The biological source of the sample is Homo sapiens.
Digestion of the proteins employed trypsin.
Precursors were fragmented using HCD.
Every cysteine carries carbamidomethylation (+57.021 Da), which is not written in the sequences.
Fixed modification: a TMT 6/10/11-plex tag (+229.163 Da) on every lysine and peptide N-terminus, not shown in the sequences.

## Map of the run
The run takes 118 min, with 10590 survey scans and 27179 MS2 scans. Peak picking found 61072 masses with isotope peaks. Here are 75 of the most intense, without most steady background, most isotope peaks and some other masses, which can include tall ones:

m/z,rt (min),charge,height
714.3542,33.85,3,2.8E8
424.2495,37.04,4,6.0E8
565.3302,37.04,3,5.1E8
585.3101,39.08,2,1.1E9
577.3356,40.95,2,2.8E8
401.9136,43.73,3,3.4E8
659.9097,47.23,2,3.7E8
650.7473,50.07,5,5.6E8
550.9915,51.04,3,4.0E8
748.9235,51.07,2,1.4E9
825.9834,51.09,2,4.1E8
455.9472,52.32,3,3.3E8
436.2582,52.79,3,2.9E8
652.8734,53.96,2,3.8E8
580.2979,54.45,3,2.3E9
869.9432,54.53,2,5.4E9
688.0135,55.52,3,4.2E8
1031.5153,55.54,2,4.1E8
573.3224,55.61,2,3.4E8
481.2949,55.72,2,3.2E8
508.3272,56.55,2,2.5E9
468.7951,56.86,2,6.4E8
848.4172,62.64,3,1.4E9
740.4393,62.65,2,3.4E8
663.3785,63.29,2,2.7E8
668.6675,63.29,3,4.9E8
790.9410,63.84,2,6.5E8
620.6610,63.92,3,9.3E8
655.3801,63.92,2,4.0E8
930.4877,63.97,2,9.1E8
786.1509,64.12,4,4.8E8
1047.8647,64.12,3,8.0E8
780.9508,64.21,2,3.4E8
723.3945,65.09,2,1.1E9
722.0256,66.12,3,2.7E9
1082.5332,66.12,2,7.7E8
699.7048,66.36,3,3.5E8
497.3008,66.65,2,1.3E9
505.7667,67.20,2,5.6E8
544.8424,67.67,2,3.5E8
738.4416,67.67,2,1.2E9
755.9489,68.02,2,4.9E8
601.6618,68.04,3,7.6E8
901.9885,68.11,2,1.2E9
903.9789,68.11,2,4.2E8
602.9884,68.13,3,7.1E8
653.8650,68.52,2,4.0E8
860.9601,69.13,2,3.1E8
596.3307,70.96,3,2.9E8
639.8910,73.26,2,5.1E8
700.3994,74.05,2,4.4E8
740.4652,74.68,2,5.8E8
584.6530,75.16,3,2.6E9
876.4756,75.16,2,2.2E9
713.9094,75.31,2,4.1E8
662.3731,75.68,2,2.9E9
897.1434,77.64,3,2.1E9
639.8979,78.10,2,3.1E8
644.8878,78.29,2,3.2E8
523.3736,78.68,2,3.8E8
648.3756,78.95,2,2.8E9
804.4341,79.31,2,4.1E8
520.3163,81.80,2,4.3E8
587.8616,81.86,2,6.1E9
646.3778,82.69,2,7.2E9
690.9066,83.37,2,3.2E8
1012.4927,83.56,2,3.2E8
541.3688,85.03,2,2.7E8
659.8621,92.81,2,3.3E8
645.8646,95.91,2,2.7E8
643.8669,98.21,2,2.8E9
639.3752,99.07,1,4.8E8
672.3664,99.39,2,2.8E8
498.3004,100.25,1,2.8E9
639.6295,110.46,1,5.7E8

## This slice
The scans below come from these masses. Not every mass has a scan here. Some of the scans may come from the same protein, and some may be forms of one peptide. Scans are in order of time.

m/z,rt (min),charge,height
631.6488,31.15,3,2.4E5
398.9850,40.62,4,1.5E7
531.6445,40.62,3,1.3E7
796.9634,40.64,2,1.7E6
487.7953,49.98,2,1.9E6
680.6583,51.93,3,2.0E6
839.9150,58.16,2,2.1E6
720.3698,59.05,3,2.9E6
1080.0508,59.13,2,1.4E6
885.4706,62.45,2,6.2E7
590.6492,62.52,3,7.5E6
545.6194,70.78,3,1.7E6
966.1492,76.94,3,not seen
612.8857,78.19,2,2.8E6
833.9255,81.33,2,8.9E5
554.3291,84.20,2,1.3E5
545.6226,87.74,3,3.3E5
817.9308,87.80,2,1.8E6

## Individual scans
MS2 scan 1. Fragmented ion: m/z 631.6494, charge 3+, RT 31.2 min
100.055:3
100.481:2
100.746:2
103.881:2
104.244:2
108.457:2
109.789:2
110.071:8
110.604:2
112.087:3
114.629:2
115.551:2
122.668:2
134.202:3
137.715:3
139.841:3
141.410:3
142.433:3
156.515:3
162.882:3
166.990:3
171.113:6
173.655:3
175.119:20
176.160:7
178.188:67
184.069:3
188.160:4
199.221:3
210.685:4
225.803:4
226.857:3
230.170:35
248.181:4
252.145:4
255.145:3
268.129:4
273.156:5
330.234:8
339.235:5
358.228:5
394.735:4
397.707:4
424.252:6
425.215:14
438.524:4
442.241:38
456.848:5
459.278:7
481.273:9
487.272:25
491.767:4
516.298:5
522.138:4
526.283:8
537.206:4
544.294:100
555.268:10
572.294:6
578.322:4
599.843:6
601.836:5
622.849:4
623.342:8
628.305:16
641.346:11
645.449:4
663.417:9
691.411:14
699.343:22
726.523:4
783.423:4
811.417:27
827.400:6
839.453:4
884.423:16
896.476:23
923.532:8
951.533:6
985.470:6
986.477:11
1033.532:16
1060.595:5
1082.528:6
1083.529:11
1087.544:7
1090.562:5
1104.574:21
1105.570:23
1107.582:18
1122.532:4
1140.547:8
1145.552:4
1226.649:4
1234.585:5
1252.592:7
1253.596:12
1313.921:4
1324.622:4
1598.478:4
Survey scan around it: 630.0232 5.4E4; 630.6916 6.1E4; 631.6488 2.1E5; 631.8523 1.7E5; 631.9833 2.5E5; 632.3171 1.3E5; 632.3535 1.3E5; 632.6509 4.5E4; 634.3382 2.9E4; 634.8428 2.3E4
Matches:
1. GAEGPP(+15.99)GPTGQAGEP(+15.99)GPR | favoured
Peak identities:
112.087,imm. R-NH3
175.119,y1
230.170,whole tag
255.145,y2-NH3
268.129,int. GPP(+15.99)
330.234,a2
358.228,b2
425.215,y4-NH3
442.241,y4
459.278,a3
487.272,b3
516.298,a4
526.283,b4-H2O
544.294,b4
628.305,y6
641.346,b5
699.343,y7
783.423,a7
811.417,b7
827.400,y8
884.423,y9
985.470,y10
1082.528,y11
1234.585,y13-H2O
1252.592,y13

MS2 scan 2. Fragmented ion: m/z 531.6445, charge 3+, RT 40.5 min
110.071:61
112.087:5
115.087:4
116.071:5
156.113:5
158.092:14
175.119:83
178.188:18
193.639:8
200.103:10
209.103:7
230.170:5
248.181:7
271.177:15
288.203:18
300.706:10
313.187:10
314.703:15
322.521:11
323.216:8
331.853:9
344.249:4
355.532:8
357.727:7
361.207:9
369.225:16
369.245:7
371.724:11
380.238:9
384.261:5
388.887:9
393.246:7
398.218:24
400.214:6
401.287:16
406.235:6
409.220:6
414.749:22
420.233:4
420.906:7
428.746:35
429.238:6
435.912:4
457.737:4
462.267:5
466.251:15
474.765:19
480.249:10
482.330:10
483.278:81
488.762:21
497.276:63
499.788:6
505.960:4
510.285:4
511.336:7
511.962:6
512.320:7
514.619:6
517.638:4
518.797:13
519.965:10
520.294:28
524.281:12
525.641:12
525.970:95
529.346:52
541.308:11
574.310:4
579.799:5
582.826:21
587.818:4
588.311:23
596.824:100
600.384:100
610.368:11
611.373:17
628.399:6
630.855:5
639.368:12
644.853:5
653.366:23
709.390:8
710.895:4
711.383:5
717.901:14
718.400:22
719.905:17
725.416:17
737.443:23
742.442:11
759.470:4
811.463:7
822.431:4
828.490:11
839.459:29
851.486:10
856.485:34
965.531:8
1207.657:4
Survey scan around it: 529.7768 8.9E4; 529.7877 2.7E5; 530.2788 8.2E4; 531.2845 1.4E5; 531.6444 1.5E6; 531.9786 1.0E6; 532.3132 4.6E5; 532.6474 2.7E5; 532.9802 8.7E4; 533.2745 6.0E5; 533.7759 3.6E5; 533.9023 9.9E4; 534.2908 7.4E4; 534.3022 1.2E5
Matches:
1. RLENNHAQLLR | secure
Peak identities:
110.071,imm. H
112.087,imm. R-NH3
158.092,y1-NH3
175.119,y1
193.639,b1++
200.103,int. AQ
209.103,int. HA
230.170,whole tag
271.177,y2-NH3
288.203,y2
313.187,int. AQL
314.703,b3++
369.225,y6++
371.724,b4++
384.261,y3-NH3
401.287,y3
420.233,b5-NH3++
428.746,b5++
482.330,b2-NH3
488.762,b6-NH3++
497.276,b6++
511.336,y4-H2O
512.320,y4-NH3
524.281,b7-NH3++
525.641,p-H2O+++
525.970,p-NH3+++
529.346,y4
587.818,b8-H2O++
588.311,b8-NH3++
596.824,b8++
600.384,y5
611.373,b3-NH3
628.399,b3
644.853,b9-NH3++
653.366,b9++
725.416,b4-NH3
737.443,y6
742.442,b4
828.490,a5
839.459,b5-NH3
851.486,y7
856.485,b5
965.531,y8
1207.657,y10

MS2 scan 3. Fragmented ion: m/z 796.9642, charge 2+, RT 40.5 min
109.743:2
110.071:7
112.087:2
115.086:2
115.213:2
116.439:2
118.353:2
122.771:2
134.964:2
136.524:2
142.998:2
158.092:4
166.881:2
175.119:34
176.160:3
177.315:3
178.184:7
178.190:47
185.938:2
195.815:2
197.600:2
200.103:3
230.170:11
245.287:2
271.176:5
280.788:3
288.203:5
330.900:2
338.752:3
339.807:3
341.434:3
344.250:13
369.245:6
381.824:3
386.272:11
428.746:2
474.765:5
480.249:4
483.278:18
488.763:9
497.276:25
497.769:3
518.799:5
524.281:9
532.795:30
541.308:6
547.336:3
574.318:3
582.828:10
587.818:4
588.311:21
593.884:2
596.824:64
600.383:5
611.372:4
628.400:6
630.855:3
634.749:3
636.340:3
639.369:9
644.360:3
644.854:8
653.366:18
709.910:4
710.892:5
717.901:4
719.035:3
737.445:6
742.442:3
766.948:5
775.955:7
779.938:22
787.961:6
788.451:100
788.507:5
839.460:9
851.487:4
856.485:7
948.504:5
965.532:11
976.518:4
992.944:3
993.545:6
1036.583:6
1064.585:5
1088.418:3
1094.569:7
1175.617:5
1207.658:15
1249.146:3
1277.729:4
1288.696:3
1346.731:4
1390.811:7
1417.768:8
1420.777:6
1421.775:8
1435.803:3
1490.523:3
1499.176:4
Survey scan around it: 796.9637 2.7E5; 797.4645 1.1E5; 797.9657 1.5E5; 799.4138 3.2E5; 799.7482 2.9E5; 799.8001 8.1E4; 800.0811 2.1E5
The same neutral mass as scan 2, in a different charge state and at about the same time. Recurring here: that scan's b9++, y1, y2, y5, y6, y7, y8 and y10.
Matches:
1. RLENNHAQLLR | secure
Peak identities:
110.071,imm. H
112.087,imm. R-NH3
158.092,y1-NH3
175.119,y1
200.103,int. AQ
230.170,whole tag
271.176,y2-NH3
288.203,y2
386.272,b1
428.746,b5++
488.763,b6-NH3++
497.276,b6++
524.281,b7-NH3++
532.795,b7++
587.818,b8-H2O++
588.311,b8-NH3++
596.824,b8++
600.383,y5
611.372,b3-NH3
628.400,b3
644.360,b9-H2O++
644.854,b9-NH3++
653.366,b9++
709.910,b10++
737.445,y6
742.442,b4
787.961,p-H2O++
788.451,p-NH3++
839.460,b5-NH3
851.487,y7
856.485,b5
948.504,y8-NH3
965.532,y8
976.518,b6-NH3
993.545,b6
1036.583,a7
1064.585,b7
1094.569,y9
1175.617,b8-NH3
1207.658,y10
1288.696,b9-NH3

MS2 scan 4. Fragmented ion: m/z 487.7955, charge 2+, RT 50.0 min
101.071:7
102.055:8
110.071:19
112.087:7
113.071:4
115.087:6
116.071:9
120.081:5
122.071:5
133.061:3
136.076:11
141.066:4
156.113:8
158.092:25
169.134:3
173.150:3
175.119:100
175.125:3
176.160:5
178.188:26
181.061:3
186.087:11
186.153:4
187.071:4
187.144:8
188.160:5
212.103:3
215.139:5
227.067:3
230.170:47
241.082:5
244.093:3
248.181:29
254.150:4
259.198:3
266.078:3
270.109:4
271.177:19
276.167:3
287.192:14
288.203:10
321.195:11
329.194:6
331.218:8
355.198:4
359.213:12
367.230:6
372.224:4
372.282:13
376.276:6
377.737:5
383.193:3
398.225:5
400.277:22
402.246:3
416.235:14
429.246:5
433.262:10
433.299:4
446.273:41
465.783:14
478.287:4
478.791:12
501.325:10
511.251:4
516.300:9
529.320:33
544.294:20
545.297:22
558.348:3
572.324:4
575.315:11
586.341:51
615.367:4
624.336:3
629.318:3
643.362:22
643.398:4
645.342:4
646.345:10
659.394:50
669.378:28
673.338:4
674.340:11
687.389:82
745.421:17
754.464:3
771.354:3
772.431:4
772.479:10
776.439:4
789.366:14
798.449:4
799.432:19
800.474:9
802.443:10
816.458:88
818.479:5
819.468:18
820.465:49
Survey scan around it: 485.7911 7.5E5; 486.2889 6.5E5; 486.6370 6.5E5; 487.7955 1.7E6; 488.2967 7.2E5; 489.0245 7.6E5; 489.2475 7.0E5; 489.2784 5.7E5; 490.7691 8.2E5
Matches:
1. GLEGTIR | probable
2. GLEGTLR | outside chance
The sequence fits with Ile and with Leu.
Peak identities (first sequence):
102.055,imm. E
112.087,imm. R-NH3
158.092,y1-NH3
175.119,y1
230.170,whole tag
259.198,a1
271.177,y2-NH3
287.192,b1
288.203,y2
372.224,y3-NH3
372.282,a2
400.277,b2
429.246,y4-NH3
446.273,y4
478.791,p-H2O++
501.325,a3
529.320,b3
558.348,a4
575.315,y5
586.341,b4
659.394,a5
669.378,b5-H2O
687.389,b5
772.479,a6
800.474,b6

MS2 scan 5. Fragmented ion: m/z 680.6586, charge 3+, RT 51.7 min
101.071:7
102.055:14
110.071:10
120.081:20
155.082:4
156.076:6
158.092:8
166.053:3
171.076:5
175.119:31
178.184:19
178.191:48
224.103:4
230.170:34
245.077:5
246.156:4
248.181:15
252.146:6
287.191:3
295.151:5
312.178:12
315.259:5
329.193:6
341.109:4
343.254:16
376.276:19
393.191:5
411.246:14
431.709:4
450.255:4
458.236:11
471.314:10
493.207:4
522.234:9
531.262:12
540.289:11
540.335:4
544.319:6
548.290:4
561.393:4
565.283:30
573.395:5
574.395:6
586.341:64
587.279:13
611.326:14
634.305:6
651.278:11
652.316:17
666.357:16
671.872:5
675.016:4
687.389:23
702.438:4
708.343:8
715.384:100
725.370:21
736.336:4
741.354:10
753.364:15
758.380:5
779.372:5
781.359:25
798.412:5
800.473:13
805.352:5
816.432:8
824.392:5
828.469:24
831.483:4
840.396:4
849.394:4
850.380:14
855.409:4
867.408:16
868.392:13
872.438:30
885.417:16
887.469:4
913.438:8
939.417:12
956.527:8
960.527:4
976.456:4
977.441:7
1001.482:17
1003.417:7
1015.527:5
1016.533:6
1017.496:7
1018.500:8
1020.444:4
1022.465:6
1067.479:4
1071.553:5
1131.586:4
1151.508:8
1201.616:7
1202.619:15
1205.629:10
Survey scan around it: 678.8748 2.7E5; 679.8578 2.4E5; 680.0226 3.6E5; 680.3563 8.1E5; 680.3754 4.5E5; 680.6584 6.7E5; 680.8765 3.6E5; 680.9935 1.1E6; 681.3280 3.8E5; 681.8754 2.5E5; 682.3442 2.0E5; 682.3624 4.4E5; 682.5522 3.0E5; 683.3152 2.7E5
Matches: none found

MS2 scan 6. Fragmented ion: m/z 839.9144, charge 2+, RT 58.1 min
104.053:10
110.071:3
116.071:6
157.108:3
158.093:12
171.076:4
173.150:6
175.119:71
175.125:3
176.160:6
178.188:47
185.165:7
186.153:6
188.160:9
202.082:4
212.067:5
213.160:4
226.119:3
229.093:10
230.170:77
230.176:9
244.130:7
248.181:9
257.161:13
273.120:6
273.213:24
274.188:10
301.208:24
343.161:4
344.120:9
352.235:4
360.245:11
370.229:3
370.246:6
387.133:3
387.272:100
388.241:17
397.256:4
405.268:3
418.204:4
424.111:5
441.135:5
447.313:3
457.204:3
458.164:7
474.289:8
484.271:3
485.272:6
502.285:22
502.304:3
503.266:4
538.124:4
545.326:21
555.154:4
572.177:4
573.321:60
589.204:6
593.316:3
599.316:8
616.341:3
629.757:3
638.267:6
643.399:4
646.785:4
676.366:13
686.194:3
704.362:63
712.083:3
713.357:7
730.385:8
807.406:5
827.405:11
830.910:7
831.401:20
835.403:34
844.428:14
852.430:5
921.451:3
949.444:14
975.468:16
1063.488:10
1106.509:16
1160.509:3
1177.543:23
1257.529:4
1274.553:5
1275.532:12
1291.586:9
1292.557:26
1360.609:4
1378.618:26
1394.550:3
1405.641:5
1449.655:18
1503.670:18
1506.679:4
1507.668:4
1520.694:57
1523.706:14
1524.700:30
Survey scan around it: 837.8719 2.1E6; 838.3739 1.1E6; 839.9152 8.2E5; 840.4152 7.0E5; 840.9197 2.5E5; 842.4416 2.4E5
Matches:
1. ASNAMMNNNDLVR | secure
Peak identities:
104.053,imm. M
157.108,y1-H2O
158.093,y1-NH3
175.119,y1
185.165,int. LV-CO
202.082,int. SN
213.160,int. LV
229.093,int. NN
230.170,whole tag
257.161,y2-NH3
273.120,int. SNA
273.213,a1
274.188,y2
301.208,b1
343.161,int. NDL
344.120,int. NND
360.245,a2
370.229,b2-H2O
370.246,y3-NH3
387.272,y3
388.241,b2
457.204,int. NNDL
458.164,int. NNND
474.289,a3
484.271,b3-H2O
485.272,y4-NH3
502.285,b3
502.304,y4
545.326,a4
573.321,b4
599.316,y5-NH3
616.341,y5
676.366,a5
704.362,b5
713.357,y6-NH3
730.385,y6
807.406,a6
827.405,y7-NH3
830.910,p-H2O++
831.401,p-NH3++
835.403,b6
844.428,y7
921.451,a7
949.444,b7
975.468,y8
1063.488,b8
1106.509,y9
1160.509,b9-NH3
1274.553,b10-H2O
1275.532,b10-NH3
1291.586,y11
1292.557,b10
1360.609,y12-H2O
1378.618,y12
1405.641,b11

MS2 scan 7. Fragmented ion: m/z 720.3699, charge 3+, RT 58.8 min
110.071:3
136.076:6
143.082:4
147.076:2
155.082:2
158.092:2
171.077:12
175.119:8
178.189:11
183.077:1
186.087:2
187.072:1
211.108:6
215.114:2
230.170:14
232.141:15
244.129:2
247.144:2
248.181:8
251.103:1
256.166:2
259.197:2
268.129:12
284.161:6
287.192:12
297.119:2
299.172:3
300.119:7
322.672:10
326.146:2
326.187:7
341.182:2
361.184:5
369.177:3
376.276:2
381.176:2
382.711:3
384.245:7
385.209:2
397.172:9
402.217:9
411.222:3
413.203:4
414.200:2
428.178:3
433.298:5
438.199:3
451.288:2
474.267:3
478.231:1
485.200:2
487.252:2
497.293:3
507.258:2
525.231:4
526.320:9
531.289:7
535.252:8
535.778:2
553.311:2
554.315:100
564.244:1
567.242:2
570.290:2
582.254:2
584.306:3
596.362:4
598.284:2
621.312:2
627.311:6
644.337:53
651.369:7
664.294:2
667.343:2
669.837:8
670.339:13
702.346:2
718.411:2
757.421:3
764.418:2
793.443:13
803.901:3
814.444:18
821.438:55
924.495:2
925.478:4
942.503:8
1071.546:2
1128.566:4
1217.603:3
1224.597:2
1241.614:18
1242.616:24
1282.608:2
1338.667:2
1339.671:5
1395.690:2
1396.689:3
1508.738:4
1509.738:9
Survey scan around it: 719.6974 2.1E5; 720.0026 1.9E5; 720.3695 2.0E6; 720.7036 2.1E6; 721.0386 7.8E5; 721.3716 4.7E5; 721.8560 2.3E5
Matches:
1. GPP(+15.99)GPP(+15.99)GPP(+15.99)GEQGLP(+15.99)GLEGR | probable
Peak identities:
143.082,int. P(+15.99)G-CO
155.082,int. GP
158.092,y1-NH3
171.077,int. P(+15.99)G
175.119,y1
186.087,int. QG
187.072,int. GE
211.108,int. PP(+15.99)
215.114,y2-NH3
230.170,whole tag
232.141,y2
259.197,a1
268.129,int. PP(+15.99)G
284.161,int. GLP(+15.99)
287.192,b1
299.172,int. QGL
300.119,int. P(+15.99)GE
322.672,y6++
341.182,int. GLP(+15.99)G
361.184,y3
381.176,int. P(+15.99)GPP(+15.99)
384.245,b2
397.172,int. PP(+15.99)GE
413.203,int. P(+15.99)GLE
428.178,int. P(+15.99)GEQ
438.199,int. P(+15.99)GPP(+15.99)G
474.267,y4
478.231,int. PP(+15.99)GPP(+15.99)
485.200,int. P(+15.99)GEQG
497.293,b3
525.231,int. PP(+15.99)GEQ
526.320,a4
531.289,y5
535.252,int. PP(+15.99)GPP(+15.99)G
554.315,b4
567.242,int. P(+15.99)GPP(+15.99)GE
582.254,int. PP(+15.99)GEQG
598.284,int. P(+15.99)GEQGL
621.312,y12++
627.311,y6-NH3
644.337,y6
651.369,b5
669.837,y13++
757.421,y7
764.418,b6
793.443,a7
814.444,y8
821.438,b7
924.495,y9-H2O
925.478,y9-NH3
942.503,y9
1071.546,y10
1128.566,y11
1217.603,b11
1224.597,y12-NH3
1241.614,y12
1242.616,y12 isotope
1338.667,y13
1395.690,y14
1396.689,y14 isotope
1508.738,y15

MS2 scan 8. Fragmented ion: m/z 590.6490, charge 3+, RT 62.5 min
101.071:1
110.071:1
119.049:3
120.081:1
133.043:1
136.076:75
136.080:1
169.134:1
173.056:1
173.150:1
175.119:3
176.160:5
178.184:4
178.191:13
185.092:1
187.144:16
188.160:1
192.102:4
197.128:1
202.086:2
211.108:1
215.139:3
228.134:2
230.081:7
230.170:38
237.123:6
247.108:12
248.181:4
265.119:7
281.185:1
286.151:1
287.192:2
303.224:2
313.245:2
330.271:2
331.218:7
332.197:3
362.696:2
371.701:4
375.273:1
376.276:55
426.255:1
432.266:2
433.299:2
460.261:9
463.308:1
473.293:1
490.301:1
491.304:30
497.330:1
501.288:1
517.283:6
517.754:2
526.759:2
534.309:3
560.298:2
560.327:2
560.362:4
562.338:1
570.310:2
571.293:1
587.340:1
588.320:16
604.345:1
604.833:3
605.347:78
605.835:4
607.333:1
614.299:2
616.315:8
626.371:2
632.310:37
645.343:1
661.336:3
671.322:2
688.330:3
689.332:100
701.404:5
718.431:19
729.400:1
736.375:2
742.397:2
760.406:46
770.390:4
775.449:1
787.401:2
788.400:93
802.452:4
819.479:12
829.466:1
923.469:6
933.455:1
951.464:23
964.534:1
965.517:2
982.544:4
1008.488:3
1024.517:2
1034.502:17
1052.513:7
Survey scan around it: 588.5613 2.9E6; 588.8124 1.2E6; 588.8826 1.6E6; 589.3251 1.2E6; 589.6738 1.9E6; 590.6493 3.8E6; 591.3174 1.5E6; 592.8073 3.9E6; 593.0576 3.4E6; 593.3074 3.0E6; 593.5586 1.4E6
Matches:
1. TEGDGVYTLNDK | secure
Peak identities:
136.076,imm. Y
173.056,int. GD
187.144,int. TL-CO
197.128,int. TL-H2O
215.139,int. TL
228.134,int. LN
230.170,whole tag
237.123,int. YT-CO
247.108,int. YT-H2O
265.119,int. YT
303.224,a1
331.218,b1
376.276,y1
432.266,a2
460.261,b2
473.293,y2-H2O
491.304,y2
517.283,b3
587.340,y3-H2O
588.320,y3-NH3
605.347,y3
614.299,b4-H2O
632.310,b4
661.336,a5
671.322,b5-H2O
689.332,b5
701.404,y4-NH3
718.431,y4
760.406,a6
770.390,b6-H2O
788.400,b6
802.452,y5-NH3
819.479,y5
923.469,a7
933.455,b7-H2O
951.464,b7
964.534,y6-H2O
965.517,y6-NH3
982.544,y6
1024.517,a8
1034.502,b8-H2O
1052.513,b8

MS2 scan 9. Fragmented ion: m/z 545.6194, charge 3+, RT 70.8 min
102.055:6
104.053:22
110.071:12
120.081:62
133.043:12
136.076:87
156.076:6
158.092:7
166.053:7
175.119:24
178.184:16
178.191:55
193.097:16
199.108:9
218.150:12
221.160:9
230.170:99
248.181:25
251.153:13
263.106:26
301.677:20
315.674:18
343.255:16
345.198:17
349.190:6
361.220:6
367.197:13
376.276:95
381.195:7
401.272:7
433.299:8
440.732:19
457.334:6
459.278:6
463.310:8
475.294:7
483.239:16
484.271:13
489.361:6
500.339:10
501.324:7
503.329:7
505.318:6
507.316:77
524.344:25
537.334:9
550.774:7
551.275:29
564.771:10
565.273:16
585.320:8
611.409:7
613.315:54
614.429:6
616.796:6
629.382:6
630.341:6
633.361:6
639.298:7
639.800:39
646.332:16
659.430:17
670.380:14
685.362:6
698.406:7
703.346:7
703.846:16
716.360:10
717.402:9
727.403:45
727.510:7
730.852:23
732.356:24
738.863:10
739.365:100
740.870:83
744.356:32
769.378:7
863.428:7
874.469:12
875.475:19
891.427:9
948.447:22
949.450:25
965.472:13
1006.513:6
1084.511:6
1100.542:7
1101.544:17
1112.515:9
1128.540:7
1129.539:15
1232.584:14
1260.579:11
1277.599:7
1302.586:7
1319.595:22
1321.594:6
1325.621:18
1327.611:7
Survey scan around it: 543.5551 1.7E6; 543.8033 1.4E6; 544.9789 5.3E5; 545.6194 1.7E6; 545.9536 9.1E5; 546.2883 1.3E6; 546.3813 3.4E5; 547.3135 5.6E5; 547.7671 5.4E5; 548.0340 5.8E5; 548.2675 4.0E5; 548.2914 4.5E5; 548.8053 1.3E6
Matches:
1. DREMFGYMK | secure
Peak identities:
102.055,imm. E
104.053,imm. M
120.081,imm. F
136.076,imm. Y
230.170,whole tag
251.153,b2++
315.674,b3++
345.198,b1
376.276,y1
381.195,b4++
483.239,b6++
484.271,b2-NH3
507.316,y2
564.771,b7++
613.315,b3-NH3
630.341,b3
670.380,y3
727.403,y4
744.356,b4-NH3
874.469,y5
891.427,b5-NH3
948.447,b6-NH3
949.450,b6-NH3 isotope
965.472,b6
1100.542,a7
1128.540,b7

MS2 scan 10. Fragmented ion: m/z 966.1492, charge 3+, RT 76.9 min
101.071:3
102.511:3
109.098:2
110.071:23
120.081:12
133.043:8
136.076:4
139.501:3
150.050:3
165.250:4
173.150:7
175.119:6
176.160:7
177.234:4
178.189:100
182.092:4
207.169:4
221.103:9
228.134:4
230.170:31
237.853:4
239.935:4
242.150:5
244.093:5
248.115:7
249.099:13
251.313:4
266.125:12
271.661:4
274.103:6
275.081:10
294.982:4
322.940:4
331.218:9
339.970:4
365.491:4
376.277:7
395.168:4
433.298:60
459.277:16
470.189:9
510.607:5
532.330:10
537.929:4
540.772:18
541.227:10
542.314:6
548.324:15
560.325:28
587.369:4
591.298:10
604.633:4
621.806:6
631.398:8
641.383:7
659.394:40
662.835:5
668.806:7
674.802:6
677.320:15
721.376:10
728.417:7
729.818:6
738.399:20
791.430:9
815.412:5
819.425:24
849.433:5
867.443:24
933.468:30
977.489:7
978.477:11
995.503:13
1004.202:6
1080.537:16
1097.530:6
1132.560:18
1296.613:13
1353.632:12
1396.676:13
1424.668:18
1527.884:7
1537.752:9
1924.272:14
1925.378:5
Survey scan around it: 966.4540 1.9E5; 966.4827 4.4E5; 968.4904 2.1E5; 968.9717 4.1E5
Matches:
1. TQTVCNFTDGALVQHQEW(+3.99)DGK | probable
Peak identities:
101.071,imm. Q
110.071,imm. H
120.081,imm. F
133.043,imm. C(cam)
228.134,int. VQ
230.170,whole tag
242.150,int. GAL
244.093,int. DGA
266.125,int. QH
274.103,int. TDG
275.081,int. CN
331.218,b1
376.277,y1
395.168,int. HQE
433.298,y2
459.277,b2
532.330,a3
542.314,b3-H2O
548.324,y3
560.325,b3
621.806,y8-H2O++
631.398,a4
641.383,b4-H2O
659.394,b4
721.376,y4-NH3
738.399,y4
791.430,a5
819.425,b5
849.433,y5-H2O
867.443,y5
933.468,b6
977.489,y6-H2O
978.477,y6-NH3
995.503,y6
1080.537,b7
1132.560,y7
1296.613,b9
1353.632,b10
1396.676,a11
1424.668,b11
1537.752,b12

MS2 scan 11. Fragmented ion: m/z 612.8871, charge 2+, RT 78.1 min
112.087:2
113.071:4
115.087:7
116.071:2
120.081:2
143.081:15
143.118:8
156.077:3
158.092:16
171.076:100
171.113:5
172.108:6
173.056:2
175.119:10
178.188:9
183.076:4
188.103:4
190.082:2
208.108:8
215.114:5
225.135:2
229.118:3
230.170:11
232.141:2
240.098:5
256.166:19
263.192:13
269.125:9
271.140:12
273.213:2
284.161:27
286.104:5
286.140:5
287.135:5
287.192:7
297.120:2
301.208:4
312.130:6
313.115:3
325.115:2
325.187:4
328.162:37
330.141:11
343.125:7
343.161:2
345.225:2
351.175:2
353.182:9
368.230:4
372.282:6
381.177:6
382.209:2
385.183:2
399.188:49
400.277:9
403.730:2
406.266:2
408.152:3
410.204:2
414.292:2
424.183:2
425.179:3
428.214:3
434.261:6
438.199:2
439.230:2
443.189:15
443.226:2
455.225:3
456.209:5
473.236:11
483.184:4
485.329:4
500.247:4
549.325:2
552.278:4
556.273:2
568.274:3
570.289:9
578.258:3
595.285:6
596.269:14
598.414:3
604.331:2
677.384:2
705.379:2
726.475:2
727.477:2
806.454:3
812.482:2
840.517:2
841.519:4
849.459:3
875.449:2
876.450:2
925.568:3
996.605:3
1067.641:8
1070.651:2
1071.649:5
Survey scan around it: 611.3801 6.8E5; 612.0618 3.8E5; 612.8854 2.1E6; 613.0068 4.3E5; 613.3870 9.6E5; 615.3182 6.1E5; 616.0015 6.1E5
Matches:
1. ALALAGNPLR | probable
Peak identities:
112.087,imm. R-NH3
158.092,y1-NH3
175.119,y1
230.170,whole tag
273.213,a1
301.208,b1
368.230,y3-NH3
414.292,b2
485.329,b3
598.414,b4
726.475,b6
840.517,b7

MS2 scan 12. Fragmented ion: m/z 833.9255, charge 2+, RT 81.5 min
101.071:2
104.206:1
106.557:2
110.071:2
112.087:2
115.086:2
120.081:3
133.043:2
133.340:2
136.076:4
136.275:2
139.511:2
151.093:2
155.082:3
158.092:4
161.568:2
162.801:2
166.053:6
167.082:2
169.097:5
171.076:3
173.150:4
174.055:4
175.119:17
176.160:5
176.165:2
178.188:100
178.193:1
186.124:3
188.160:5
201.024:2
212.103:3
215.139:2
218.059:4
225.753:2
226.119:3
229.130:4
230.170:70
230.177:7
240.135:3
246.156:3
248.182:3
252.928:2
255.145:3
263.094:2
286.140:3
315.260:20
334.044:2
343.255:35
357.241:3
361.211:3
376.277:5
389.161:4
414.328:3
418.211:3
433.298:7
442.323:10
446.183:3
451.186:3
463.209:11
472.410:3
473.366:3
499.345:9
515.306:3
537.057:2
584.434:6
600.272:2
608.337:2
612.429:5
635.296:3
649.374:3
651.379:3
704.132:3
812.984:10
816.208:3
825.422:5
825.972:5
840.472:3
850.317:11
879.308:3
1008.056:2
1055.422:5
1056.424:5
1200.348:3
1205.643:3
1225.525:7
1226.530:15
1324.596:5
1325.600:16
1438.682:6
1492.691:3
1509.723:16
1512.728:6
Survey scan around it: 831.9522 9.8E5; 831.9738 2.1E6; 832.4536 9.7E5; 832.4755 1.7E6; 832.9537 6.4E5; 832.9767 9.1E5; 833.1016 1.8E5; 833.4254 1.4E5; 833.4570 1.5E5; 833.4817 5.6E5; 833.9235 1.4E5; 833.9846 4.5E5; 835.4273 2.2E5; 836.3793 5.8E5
Matches:
1. LVGITSW(+31.99)GEGCAR | probable
Peak identities:
112.087,imm. R-NH3
133.043,imm. C(cam)
158.092,y1-NH3
175.119,y1
229.130,y2-NH3
230.170,whole tag
246.156,y2
315.260,a1
343.255,b1
389.161,y3-NH3
414.328,a2
442.323,b2
446.183,y4-NH3
463.209,y4
499.345,b3
584.434,a4
612.429,b4
850.317,y7-NH3
1055.422,y9
1056.424,y9 isotope
1225.525,y11
1324.596,y12

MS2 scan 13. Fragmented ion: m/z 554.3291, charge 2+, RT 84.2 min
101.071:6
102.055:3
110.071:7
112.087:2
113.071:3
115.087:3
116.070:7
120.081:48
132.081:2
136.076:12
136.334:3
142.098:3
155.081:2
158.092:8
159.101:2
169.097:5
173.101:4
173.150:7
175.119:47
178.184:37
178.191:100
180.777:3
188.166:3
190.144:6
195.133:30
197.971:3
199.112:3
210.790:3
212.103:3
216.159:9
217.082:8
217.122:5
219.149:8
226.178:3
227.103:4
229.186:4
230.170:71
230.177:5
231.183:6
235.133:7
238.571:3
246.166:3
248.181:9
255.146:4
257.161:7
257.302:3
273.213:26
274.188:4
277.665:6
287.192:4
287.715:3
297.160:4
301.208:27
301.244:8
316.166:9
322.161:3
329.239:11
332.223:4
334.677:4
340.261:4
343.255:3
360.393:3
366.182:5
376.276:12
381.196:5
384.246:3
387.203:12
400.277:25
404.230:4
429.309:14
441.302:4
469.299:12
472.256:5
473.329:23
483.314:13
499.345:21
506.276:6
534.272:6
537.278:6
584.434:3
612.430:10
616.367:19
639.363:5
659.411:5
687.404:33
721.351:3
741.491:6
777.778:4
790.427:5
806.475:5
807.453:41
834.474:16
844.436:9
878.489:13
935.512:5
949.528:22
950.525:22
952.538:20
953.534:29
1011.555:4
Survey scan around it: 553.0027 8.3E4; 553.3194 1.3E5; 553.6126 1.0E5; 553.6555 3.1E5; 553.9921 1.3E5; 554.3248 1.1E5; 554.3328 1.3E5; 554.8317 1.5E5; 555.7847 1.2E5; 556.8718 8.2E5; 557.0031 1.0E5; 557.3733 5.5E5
Matches:
1. APAFAFVR | probable
Peak identities:
112.087,imm. R-NH3
120.081,imm. F
158.092,y1-NH3
175.119,y1
230.170,whole tag
257.161,y2-NH3
273.213,a1
274.188,y2
301.208,b1
316.166,int. PAF
366.182,int. FAF
387.203,int. PAFA
404.230,y7++
441.302,a3
469.299,b3
534.272,int. PAFAF
616.367,b4
639.363,y5
659.411,a5
687.404,b5
790.427,y7-NH3
806.475,a6
807.453,y7
834.474,b6

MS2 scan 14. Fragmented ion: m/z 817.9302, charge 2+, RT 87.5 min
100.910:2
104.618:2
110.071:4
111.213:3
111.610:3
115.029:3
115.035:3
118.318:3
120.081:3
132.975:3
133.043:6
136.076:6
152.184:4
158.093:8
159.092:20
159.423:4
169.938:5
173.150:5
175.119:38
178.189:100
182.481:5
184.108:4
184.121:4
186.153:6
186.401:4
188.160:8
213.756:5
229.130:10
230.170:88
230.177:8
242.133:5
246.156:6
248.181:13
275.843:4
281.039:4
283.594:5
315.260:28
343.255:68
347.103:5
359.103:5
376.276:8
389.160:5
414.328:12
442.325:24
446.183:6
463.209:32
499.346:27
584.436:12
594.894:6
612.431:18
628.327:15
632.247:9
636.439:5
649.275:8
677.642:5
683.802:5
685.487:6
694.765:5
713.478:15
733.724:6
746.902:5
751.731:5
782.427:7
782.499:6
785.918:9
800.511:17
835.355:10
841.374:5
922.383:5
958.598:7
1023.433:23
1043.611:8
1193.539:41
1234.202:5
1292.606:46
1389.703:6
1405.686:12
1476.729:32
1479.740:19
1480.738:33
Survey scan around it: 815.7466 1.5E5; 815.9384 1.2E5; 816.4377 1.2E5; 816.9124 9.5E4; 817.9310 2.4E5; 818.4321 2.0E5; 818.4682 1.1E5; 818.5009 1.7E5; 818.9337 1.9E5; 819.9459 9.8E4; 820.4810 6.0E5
Against scan 12, the neutral mass is about 31.99 Da lighter. Recurring here: that scan's b1, b2, b3, b4, y1, y2 and y4. Moved by the same mass: scan 12's y9 to 1023.433, y11 to 1193.539, y12 to 1292.606.
Matches:
1. LVGITSWGEGCAR | secure
Peak identities:
133.043,imm. C(cam)
158.093,y1-NH3
159.092,imm. W
175.119,y1
229.130,y2-NH3
230.170,whole tag
246.156,y2
315.260,a1
343.255,b1
347.103,int. EGC
389.160,y3-NH3
414.328,a2
442.325,b2
446.183,y4-NH3
463.209,y4
499.346,b3
584.436,a4
612.431,b4
632.247,y6-NH3
649.275,y6
685.487,a5
713.478,b5
782.499,b6-H2O
800.511,b6
835.355,y7
922.383,y8
1023.433,y9
1043.611,b8
1193.539,y11
1292.606,y12
1389.703,b11

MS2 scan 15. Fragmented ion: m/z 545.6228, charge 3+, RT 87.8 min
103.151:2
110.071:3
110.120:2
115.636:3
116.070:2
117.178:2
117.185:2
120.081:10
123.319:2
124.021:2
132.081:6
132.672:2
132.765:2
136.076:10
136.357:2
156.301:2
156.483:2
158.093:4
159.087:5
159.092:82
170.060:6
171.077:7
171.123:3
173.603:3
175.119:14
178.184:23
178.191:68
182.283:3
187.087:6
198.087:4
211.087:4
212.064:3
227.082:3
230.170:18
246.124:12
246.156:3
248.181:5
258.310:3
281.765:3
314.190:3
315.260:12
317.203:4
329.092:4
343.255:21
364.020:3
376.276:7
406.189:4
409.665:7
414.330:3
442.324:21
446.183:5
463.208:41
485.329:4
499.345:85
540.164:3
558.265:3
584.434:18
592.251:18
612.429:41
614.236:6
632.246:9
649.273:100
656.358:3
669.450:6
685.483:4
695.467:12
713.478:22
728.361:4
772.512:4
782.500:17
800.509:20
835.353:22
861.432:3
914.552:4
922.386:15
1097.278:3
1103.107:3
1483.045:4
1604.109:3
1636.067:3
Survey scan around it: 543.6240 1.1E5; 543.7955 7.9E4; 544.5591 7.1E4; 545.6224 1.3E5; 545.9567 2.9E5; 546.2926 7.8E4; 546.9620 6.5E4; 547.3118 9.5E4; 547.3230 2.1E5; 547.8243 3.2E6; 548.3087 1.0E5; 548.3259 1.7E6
Same neutral mass as scan 14, in a different charge state and at about the same time. Shared peaks include that scan's b5, b6, y1, y2, y4, y6, y7 and y8.
Matches:
1. LVGITSWGEGCAR | secure
Peak identities:
158.093,y1-NH3
159.092,imm. W
175.119,y1
230.170,whole tag
246.156,y2
315.260,a1
343.255,b1
406.189,y3
409.665,y7-NH3++
414.330,a2
442.324,b2
446.183,y4-NH3
463.208,y4
499.345,b3
584.434,a4
592.251,y5
612.429,b4
632.246,y6-NH3
649.273,y6
685.483,a5
695.467,b5-H2O
713.478,b5
772.512,a6
782.500,b6-H2O
800.509,b6
835.353,y7
922.386,y8

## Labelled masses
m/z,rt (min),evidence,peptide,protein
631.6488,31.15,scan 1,GAEGPP(+15.99)GPTGQAGEP(+15.99)GPR (uncertain),"COL5A3, if the peptide is right"
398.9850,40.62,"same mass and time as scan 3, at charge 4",RLENNHAQLLR,CAVIN2
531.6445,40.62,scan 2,RLENNHAQLLR,CAVIN2
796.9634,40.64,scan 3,RLENNHAQLLR,CAVIN2
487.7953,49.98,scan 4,GLEGTIR,NIBAN1 (or a close relative)
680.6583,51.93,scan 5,not assigned,-
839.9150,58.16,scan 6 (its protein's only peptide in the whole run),ASNAMMNNNDLVR,TMOD1 (rests on one peptide)
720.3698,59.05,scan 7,GPP(+15.99)GPP(+15.99)GPP(+15.99)GEQGLP(+15.99)GLEGR,COL5A3
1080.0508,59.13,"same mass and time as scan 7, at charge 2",GPP(+15.99)GPP(+15.99)GPP(+15.99)GEQGLP(+15.99)GLEGR,COL5A3
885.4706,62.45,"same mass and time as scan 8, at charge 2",TEGDGVYTLNDK,HP (or a close relative)
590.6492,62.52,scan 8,TEGDGVYTLNDK,HP (or a close relative)
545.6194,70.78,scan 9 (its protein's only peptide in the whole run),DREMFGYMK,NDUFC2 (or a close relative) (rests on one peptide)
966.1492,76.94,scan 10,TQTVCNFTDGALVQHQEW(+3.99)DGK,FABP5 (or a close relative)
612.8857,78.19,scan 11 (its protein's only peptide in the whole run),ALALAGNPLR,LRRN4 (rests on one peptide)
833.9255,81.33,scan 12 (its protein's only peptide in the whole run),LVGITSW(+31.99)GEGCAR,KLKB1 (rests on one peptide)
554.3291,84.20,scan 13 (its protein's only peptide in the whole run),APAFAFVR,URGCP (rests on one peptide)
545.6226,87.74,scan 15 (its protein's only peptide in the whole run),LVGITSWGEGCAR,KLKB1 (rests on one peptide)
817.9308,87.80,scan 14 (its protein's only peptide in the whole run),LVGITSWGEGCAR,KLKB1 (rests on one peptide)